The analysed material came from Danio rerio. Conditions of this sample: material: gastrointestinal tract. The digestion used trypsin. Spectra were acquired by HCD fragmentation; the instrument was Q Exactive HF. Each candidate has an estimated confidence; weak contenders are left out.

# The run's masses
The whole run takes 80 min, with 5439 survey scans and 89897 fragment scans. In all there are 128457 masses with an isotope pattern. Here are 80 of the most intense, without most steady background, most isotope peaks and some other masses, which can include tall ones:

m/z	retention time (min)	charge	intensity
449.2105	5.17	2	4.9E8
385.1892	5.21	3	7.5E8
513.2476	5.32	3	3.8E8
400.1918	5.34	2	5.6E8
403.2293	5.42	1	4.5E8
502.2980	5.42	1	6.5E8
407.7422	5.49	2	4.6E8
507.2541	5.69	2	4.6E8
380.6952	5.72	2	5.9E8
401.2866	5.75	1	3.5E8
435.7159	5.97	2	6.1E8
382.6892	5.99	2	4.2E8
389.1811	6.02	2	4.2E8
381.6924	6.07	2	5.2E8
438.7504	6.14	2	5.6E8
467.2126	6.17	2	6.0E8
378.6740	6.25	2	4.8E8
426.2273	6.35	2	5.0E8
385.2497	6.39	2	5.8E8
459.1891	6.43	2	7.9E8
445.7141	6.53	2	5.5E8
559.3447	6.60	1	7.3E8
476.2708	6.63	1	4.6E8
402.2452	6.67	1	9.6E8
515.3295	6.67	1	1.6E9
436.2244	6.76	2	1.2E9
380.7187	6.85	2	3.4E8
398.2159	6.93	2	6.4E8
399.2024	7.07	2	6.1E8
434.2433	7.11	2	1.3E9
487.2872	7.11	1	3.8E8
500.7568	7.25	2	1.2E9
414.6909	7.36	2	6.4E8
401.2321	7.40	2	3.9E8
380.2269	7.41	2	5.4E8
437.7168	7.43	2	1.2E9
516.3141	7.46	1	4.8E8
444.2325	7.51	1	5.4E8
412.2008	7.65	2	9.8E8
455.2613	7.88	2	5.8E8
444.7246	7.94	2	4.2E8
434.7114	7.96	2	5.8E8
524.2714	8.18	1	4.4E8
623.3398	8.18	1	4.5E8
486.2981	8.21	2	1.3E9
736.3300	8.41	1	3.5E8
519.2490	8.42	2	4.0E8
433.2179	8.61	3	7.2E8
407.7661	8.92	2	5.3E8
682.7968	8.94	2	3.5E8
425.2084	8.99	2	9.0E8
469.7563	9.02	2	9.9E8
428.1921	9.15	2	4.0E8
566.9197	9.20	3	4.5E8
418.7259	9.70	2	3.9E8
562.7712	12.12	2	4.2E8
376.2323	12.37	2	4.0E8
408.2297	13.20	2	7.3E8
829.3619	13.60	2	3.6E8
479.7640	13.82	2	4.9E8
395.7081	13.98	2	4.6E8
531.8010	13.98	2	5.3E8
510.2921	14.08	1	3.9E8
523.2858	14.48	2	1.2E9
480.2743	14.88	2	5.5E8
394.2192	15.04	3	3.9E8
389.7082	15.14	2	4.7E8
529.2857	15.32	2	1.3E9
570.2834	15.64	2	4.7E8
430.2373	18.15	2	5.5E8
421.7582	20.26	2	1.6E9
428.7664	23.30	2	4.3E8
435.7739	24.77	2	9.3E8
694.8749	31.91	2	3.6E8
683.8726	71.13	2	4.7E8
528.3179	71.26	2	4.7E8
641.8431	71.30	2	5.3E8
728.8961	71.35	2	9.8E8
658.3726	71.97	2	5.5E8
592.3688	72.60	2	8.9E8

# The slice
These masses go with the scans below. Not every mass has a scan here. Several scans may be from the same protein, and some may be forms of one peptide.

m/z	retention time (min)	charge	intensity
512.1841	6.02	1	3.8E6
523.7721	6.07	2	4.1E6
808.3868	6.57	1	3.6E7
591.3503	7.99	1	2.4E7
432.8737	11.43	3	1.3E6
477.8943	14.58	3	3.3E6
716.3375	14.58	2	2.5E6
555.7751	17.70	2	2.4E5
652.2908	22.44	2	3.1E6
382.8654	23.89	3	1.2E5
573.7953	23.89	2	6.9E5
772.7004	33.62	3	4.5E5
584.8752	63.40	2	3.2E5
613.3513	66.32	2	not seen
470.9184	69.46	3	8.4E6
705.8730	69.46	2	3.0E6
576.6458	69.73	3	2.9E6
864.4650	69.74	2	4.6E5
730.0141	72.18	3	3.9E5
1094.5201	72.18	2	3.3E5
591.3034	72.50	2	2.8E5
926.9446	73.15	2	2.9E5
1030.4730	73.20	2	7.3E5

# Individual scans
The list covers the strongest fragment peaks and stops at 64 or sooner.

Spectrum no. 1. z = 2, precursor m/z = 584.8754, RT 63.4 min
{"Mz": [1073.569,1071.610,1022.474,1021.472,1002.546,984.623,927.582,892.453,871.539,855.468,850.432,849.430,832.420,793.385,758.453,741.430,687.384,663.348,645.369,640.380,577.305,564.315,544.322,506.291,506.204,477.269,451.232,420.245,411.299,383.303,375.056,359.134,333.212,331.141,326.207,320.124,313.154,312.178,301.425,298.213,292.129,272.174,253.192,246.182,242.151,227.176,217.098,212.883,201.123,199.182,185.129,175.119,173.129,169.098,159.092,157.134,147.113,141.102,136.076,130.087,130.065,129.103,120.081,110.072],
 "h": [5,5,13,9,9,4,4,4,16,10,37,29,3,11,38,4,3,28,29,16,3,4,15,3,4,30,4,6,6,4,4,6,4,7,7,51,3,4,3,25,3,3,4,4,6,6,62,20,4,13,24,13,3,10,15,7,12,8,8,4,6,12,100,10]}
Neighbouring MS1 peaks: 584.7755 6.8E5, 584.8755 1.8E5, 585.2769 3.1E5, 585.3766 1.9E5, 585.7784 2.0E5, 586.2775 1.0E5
Suggested sequence: LALIITGIQAR
Certainty: 99%
Explained peaks:
175.119 y1
544.322 y5
645.369 y6
758.453 y7
871.539 y8
984.623 y9
185.129 b2
298.213 b3
411.299 b4
741.430 y7-NH3
157.134 a2
383.303 a4

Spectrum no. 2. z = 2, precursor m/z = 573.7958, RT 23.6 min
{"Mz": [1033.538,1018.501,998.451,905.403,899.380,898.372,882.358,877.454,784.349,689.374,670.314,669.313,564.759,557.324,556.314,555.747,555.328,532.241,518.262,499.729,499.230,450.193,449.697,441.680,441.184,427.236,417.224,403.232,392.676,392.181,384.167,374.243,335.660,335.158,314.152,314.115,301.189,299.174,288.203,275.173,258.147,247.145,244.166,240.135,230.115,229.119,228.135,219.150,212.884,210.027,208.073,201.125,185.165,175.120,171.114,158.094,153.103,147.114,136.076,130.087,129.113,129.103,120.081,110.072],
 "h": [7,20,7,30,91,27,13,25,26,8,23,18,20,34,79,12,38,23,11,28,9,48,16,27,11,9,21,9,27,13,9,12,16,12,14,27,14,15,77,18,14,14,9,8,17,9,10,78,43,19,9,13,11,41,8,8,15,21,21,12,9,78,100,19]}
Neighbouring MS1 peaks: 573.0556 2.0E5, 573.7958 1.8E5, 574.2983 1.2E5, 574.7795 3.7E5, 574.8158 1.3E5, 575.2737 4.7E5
Suggested sequence: KLYDYYGPK
Certainty: 90%
Explained peaks:
147.114 y1
244.166 y2
301.189 y3
905.403 y7
1018.501 y8
129.103 y1-H2O
130.087 y1-NH3
136.076 immonium Y

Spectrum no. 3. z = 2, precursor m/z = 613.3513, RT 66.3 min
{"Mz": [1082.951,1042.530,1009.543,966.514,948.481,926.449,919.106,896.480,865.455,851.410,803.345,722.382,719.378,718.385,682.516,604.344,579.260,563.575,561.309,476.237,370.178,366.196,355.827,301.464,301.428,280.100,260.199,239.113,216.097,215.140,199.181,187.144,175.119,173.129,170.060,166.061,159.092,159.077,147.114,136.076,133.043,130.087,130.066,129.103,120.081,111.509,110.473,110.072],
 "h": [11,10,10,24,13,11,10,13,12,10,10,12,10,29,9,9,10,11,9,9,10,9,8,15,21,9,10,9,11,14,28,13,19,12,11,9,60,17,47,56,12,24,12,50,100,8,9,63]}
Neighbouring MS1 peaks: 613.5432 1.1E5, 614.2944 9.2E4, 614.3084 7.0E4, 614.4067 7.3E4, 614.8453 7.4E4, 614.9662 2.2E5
Suggested sequence: not identified

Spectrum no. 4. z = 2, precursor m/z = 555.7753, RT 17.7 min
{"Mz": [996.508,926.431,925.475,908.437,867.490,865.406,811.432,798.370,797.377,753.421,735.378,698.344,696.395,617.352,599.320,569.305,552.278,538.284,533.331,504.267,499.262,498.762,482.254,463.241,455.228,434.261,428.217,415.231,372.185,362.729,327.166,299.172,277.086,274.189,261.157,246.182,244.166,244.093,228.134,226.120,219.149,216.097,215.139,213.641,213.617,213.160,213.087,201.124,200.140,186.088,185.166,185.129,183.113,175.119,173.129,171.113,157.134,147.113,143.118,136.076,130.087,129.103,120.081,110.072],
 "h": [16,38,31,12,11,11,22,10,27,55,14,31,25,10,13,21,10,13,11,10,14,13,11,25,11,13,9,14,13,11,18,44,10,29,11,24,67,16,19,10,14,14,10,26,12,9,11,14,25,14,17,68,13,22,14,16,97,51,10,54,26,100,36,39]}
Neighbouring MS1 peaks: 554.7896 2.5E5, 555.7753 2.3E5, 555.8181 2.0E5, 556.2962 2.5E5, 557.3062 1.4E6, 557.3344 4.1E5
Suggested sequence: ALEGSTYDVR
Certainty: 99%
Explained peaks:
175.119 y1
274.189 y2
552.278 y4
327.166 y5^2+
797.377 y7
926.431 y8
185.129 b2
372.185 y3-NH3
157.134 a2
136.076 immonium Y

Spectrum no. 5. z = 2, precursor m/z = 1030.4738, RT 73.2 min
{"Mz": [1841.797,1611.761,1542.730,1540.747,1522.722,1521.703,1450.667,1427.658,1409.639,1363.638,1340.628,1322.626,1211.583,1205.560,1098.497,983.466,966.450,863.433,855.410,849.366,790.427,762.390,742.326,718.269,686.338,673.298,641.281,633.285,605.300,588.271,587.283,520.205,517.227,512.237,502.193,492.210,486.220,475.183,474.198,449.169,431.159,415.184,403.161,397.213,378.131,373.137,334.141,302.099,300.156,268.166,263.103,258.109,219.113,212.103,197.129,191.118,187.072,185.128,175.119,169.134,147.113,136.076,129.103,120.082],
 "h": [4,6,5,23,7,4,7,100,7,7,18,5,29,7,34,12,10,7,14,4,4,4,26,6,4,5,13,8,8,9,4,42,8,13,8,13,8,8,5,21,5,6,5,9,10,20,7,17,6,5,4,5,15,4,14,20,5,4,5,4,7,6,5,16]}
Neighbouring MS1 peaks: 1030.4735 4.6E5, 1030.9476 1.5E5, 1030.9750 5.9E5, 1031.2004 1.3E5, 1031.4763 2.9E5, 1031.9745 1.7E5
Suggested sequence: AFDDAISELDQLTEDSYK
Certainty: 99%
Explained peaks:
147.113 y1
397.213 y3
512.237 y4
641.281 y5
742.326 y6
855.410 y7
983.466 y8
1098.497 y9
1211.583 y10
1340.628 y11
1427.658 y12
1540.747 y13
1611.761 y14
219.113 b2
334.141 b3
449.169 b4
520.205 b5
633.285 b6
849.366 b8
129.103 y1-H2O
966.450 y8-NH3
1322.626 y11-H2O
1409.639 y12-H2O
1522.722 y13-H2O
431.159 b4-H2O
502.193 b5-H2O
191.118 a2
492.210 a5
185.128 AI internal
187.072 DA internal
263.103 FD internal
300.156 DAI internal
302.099 DDA internal
378.131 FDD internal
415.184 DDAI internal
486.220 ELDQ internal
120.082 immonium F
136.076 immonium Y

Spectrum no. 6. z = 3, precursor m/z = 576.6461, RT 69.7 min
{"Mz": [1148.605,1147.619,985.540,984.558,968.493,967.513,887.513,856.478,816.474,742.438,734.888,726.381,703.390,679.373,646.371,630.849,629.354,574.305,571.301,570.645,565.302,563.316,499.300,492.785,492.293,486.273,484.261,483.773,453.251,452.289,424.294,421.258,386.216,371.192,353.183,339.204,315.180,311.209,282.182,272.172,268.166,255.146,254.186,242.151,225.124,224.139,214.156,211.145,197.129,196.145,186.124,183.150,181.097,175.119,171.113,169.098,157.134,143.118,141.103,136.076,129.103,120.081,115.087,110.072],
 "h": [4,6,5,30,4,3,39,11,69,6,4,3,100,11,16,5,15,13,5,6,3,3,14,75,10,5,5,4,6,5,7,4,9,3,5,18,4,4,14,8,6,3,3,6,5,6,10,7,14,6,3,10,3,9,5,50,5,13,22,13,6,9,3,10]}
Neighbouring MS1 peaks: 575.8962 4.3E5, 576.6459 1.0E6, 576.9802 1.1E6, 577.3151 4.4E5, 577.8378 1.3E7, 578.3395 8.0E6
Suggested sequence: QLEPLYQNLHAFVR
Certainty: 99%
Explained peaks:
175.119 y1
421.258 y3
492.293 y4
629.354 y5
315.180 y5^2+
742.438 y6
856.478 y7
574.305 y9^2+
630.849 y10^2+
679.373 y11^2+
453.251 y11^3+
242.151 b2
371.192 b3
967.513 y8-NH3
484.261 y8-NH3^2+
734.888 y12-H2O^2+
224.139 b2-H2O
225.124 b2-NH3
353.183 b3-H2O
563.316 b5-H2O
726.381 b6-H2O
968.493 b8-H2O
214.156 a2
570.645 parent-H2O^3+
110.072 immonium H
120.081 immonium F
136.076 immonium Y

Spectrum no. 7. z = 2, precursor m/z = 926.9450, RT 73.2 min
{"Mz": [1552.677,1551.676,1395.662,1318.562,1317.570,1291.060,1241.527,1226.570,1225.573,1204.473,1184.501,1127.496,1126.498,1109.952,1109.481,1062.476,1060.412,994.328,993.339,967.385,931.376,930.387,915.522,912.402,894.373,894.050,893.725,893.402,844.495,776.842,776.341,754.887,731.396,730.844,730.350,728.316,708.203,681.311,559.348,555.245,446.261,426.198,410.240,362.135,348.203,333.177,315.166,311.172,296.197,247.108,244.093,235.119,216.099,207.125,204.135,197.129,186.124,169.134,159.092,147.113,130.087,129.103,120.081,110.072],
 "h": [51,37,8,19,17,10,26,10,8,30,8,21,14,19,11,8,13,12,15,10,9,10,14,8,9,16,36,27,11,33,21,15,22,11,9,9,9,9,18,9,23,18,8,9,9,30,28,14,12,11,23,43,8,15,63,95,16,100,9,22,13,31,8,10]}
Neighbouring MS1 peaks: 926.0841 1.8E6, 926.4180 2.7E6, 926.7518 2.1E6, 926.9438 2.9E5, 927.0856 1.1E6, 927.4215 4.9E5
Suggested sequence: DQLTDDAESDINYLLK
Certainty: 50%
Other possibilities: another sequence or form (50%)
Explained peaks:
147.113 y1
1395.662 y12
244.093 b2
1317.570 b12
129.103 y1-H2O
130.087 y1-NH3
555.245 b5-H2O
216.099 a2

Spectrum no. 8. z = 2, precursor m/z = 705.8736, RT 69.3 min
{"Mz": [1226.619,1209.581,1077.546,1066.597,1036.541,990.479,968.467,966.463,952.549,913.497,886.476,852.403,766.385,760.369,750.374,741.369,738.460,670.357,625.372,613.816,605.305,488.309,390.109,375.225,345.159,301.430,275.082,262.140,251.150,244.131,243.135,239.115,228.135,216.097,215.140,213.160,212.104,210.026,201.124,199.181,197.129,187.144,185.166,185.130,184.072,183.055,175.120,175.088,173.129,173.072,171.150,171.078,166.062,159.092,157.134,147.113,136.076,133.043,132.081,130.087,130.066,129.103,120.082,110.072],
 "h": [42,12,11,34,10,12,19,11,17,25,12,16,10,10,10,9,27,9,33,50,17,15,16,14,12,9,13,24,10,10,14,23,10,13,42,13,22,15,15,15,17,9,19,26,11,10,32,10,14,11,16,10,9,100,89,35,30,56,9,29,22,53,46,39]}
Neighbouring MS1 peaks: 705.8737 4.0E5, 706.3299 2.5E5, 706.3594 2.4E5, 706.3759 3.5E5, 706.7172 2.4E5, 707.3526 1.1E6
Suggested sequence: AIC[+57.0215]NDVLHLLDK
Certainty: 99%
Explained peaks:
147.113 y1
262.140 y2
375.225 y3
488.309 y4
625.372 y5
738.460 y6
952.549 y8
1066.597 y9
1226.619 y10
613.816 y10^2+
670.357 y11^2+
185.130 b2
345.159 b3
1036.541 b9
129.103 y1-H2O
130.087 y1-NH3
244.131 y2-H2O
1209.581 y10-NH3
605.305 y10-NH3^2+
157.134 a2
390.109 C[+57.0215]ND internal
110.072 immonium H
133.043 immonium C(cam)

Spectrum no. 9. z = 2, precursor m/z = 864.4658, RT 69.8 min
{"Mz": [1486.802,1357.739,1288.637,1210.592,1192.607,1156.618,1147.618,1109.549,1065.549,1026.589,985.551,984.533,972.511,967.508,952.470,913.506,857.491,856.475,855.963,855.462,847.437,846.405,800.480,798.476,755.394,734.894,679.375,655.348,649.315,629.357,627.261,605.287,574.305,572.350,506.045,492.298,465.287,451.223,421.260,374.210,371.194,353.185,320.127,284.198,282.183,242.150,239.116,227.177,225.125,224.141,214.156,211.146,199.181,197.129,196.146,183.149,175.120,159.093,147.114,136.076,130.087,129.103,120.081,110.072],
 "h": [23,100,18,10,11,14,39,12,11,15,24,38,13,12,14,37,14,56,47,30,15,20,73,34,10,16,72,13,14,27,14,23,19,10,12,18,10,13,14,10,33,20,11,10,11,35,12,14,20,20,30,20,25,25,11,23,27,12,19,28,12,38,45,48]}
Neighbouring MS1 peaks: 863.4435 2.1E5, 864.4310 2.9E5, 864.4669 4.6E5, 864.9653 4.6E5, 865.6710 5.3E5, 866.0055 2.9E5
Same neutral mass as scan 6, at another charge and at about the same time. Recurring here: that scan's b3, y1, y3, y4, y5, y7, y9^2+ and y11^2+.
Suggested sequence: QLEPLYQNLHAFVR
Certainty: 99%
Explained peaks:
175.120 y1
421.260 y3
492.298 y4
629.357 y5
856.475 y7
984.533 y8
1147.618 y9
574.305 y9^2+
1357.739 y11
679.375 y11^2+
1486.802 y12
242.150 b2
371.194 b3
967.508 y8-NH3
734.894 y12-H2O^2+
224.141 b2-H2O
225.125 b2-NH3
353.185 b3-H2O
451.223 b4-NH3
214.156 a2
855.462 parent-H2O^2+
855.963 parent-NH3^2+
183.149 PL-CO internal
211.146 PL internal
374.210 PLY internal
110.072 immonium H
120.081 immonium F
136.076 immonium Y

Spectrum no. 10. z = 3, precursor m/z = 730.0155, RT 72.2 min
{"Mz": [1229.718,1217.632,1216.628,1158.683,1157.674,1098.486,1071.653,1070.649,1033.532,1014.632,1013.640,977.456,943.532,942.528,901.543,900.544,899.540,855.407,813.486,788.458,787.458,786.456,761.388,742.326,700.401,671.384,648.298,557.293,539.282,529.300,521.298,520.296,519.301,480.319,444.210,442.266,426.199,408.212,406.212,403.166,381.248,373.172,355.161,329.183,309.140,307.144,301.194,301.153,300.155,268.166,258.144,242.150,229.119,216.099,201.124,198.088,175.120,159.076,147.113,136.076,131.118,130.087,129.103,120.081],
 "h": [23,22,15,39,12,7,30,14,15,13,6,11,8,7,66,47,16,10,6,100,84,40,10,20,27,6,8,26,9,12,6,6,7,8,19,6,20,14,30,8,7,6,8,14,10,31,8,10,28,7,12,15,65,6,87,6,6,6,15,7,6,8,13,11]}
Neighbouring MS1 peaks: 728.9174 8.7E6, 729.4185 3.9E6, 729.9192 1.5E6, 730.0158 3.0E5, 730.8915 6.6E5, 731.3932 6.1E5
Against scan 5, this peptide measures about 128.09 Da heavier. Recurring here: scan 5's y1, y6, y7 and y9. Shifted by that mass: that scan's b5 to 648.298 (b6 here), b6 to 761.388 (b7 here), b8 to 977.456 (b9 here).
Suggested sequence: KAFDDAISELDQLTEDSYK
Certainty: 90%
Explained peaks:
147.113 y1
742.326 y6
855.407 y7
1098.486 y9
648.298 b6
761.388 b7
977.456 b9
129.103 y1-H2O
130.087 y1-NH3
120.081 immonium F
136.076 immonium Y

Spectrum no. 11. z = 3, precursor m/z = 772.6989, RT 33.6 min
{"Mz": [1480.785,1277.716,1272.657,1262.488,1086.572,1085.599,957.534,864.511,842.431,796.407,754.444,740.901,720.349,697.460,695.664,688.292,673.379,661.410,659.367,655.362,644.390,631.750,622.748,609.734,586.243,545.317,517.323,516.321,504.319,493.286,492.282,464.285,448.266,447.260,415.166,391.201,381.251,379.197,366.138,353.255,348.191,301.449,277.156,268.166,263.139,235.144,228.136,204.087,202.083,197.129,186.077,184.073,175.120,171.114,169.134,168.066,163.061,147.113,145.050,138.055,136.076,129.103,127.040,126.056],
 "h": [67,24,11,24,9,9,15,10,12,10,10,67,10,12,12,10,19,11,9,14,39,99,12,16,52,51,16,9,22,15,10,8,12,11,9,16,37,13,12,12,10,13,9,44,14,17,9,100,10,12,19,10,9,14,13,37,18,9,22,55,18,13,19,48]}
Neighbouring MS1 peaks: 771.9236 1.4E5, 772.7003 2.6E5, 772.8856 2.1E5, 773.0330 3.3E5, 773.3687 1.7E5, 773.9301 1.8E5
Suggested sequence: unidentified

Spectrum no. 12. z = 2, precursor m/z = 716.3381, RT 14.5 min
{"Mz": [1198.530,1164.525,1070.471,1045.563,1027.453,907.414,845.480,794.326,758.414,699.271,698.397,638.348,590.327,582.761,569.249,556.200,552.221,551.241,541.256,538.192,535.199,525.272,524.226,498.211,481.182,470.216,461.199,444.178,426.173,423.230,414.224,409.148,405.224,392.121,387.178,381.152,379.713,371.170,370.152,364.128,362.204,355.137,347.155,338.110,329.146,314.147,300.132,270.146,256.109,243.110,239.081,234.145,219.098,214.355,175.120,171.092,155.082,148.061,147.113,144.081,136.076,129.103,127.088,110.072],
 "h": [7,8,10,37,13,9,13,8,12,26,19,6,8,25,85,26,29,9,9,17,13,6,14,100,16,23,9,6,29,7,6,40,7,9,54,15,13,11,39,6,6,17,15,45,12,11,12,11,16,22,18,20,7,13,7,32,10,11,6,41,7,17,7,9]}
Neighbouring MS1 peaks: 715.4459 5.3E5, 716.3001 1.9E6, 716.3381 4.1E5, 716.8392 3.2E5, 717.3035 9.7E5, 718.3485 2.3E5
Suggested sequence: GPLHNC[+57.0215]DIYQSK
Certainty: 90%
Explained peaks:
147.113 y1
234.145 y2
362.204 y3
525.272 y4
638.348 y5
1027.453 y8
1164.525 y9
582.761 y9^2+
155.082 b2
405.224 b4
794.326 b7
907.414 b8
1070.471 b9
1198.530 b10
129.103 y1-H2O
127.088 a2
110.072 immonium H
136.076 immonium Y

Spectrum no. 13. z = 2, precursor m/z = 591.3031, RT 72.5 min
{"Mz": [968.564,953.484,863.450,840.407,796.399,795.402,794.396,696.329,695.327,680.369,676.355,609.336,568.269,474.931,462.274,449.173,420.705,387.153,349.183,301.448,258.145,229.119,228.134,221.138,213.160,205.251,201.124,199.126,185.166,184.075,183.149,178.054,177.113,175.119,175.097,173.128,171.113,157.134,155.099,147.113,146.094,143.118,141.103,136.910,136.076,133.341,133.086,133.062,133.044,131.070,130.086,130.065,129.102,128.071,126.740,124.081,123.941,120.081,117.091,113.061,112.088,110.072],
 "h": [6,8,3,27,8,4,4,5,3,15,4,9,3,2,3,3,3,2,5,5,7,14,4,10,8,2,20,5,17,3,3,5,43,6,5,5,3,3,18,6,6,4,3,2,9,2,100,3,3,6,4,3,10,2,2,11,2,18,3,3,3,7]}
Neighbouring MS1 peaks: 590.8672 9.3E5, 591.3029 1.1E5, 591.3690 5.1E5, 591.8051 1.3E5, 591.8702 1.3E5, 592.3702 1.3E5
Suggested sequence: DLIC[+57.0215]AFLSSR
Certainty: 99%
Explained peaks:
175.119 y1
349.183 y3
462.274 y4
609.336 y5
680.369 y6
840.407 y7
420.705 y7^2+
953.484 y8
229.119 b2
201.124 a2
112.088 immonium R-NH3
120.081 immonium F
133.044 immonium C(cam)

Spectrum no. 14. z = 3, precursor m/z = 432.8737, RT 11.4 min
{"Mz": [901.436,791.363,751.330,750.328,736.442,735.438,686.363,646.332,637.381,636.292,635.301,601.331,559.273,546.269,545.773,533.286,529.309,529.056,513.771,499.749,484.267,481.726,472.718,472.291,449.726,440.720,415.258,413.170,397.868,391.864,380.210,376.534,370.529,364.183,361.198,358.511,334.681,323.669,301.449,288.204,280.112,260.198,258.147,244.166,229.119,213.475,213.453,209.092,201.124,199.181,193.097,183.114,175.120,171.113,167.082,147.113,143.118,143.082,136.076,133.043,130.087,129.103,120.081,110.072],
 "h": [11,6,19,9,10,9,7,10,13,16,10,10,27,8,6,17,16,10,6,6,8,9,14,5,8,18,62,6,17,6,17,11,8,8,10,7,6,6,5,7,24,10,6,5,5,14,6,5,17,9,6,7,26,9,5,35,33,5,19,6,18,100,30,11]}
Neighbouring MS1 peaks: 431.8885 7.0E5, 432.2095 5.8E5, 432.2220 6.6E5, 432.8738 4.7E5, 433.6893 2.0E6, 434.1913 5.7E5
Suggested sequence: none found

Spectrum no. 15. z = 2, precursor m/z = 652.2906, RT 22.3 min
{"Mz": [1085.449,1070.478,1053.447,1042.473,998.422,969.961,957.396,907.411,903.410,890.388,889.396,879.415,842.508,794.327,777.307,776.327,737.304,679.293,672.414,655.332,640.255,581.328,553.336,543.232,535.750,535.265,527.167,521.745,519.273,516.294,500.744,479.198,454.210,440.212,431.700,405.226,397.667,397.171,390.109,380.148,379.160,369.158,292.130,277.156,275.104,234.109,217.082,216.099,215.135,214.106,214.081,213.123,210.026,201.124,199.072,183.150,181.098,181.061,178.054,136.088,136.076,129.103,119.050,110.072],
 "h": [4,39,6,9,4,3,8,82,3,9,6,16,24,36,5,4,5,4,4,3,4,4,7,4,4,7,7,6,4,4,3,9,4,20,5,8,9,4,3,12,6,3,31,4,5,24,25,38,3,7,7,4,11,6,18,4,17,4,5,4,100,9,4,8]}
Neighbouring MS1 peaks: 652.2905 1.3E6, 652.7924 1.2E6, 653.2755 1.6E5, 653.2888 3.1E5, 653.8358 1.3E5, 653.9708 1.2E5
Against scan 12, the neutral mass is about 128.10 Da lighter. Shared peaks include that scan's b4, b7, b8 and b9. Moved by the same mass: that scan's y3 to 234.109 (y2 here), y4 to 397.171 (y3 here).
Suggested sequence: GPLHNC[+57.0215]DIYQS
Certainty: 99%
Explained peaks:
234.109 y2
397.171 y3
405.226 b4
519.273 b5
679.293 b6
794.327 b7
397.667 b7^2+
907.411 b8
454.210 b8^2+
1070.478 b9
216.099 y2-H2O
217.082 y2-NH3
379.160 y3-H2O
380.148 y3-NH3
777.307 b7-NH3
889.396 b8-H2O
890.388 b8-NH3
1053.447 b9-NH3
879.415 a8
277.156 IY internal
292.130 YQ internal
390.109 NC[+57.0215]D internal
527.167 HNC[+57.0215]D internal
737.304 PLHNC[+57.0215]D internal
110.072 immonium H
136.076 immonium Y

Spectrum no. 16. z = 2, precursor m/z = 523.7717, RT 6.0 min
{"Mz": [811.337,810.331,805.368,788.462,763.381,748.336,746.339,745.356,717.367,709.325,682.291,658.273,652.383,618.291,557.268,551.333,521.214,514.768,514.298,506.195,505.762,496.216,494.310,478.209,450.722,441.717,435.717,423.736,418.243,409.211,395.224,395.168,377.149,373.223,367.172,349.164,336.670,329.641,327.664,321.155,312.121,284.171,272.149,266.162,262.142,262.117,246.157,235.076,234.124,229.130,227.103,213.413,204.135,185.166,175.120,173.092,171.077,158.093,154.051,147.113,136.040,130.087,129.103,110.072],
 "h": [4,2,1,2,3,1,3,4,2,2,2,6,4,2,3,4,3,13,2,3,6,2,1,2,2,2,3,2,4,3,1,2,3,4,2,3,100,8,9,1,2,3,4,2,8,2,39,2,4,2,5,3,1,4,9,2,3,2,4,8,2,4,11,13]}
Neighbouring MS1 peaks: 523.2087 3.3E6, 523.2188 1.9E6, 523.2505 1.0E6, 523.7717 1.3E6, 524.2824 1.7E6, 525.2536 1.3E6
Suggested sequence: EAGHTGPLHK
Certainty: 99%
Explained peaks:
147.113 y1
284.171 y2
494.310 y4
551.333 y5
652.383 y6
395.224 y7^2+
423.736 y8^2+
395.168 b4
496.216 b5
763.381 b8
450.722 b9^2+
129.103 y1-H2O
130.087 y1-NH3
266.162 y2-H2O
478.209 b5-H2O
745.356 b8-H2O
441.717 b9-H2O^2+
173.092 a2
367.172 a4
514.768 parent-H2O^2+
110.072 immonium H

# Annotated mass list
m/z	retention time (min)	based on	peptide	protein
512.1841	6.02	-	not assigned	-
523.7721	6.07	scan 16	EAGHTGPLHK	ace
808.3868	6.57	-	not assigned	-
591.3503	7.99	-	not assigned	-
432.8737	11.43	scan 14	not assigned	-
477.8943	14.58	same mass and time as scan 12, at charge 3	GPLHNC[+57.0215]DIYQSK	ace
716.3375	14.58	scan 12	GPLHNC[+57.0215]DIYQSK	ace
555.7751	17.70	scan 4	ALEGSTYDVR	heatr5b
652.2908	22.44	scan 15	GPLHNC[+57.0215]DIYQS	ace
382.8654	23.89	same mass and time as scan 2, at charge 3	KLYDYYGPK	ace
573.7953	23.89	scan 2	KLYDYYGPK	ace
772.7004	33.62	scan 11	not assigned	-
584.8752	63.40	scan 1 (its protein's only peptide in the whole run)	LALIITGIQAR	Myosin-7 (A0AC58ISS6) (rests on one peptide)
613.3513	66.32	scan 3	not assigned	-
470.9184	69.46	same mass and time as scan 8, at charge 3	AIC[+57.0215]NDVLHLLDK	ywhaz
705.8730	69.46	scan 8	AIC[+57.0215]NDVLHLLDK	ywhaz
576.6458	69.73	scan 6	QLEPLYQNLHAFVR	ace
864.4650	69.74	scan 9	QLEPLYQNLHAFVR	ace
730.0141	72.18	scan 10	KAFDDAISELDQLTEDSYK	ywhaz
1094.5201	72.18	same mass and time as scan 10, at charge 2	KAFDDAISELDQLTEDSYK	ywhaz
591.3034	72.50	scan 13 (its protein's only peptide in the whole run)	DLIC[+57.0215]AFLSSR	rock2b (rests on one peptide)
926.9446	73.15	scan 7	DQLTDDAESDINYLLK (uncertain)	ace, if the peptide is right
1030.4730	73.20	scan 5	AFDDAISELDQLTEDSYK	ywhaz

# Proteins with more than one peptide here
- Scans 2, 6, 9, 12, 15 and 16: 5 peptides of Angiotensin-converting enzyme (ace, E7FFA5). These scans cover residues 274-287, 289-297, 575-584 and 1178-1189 of its 1324 residues. Scan 7 may belong here too.
- Scans 5, 8 and 10: 3 peptides of 14-3-3 protein zeta/delta (ywhaz, B8JLJ3). These scans cover residues 91-102 and 193-211 of its 244 residues.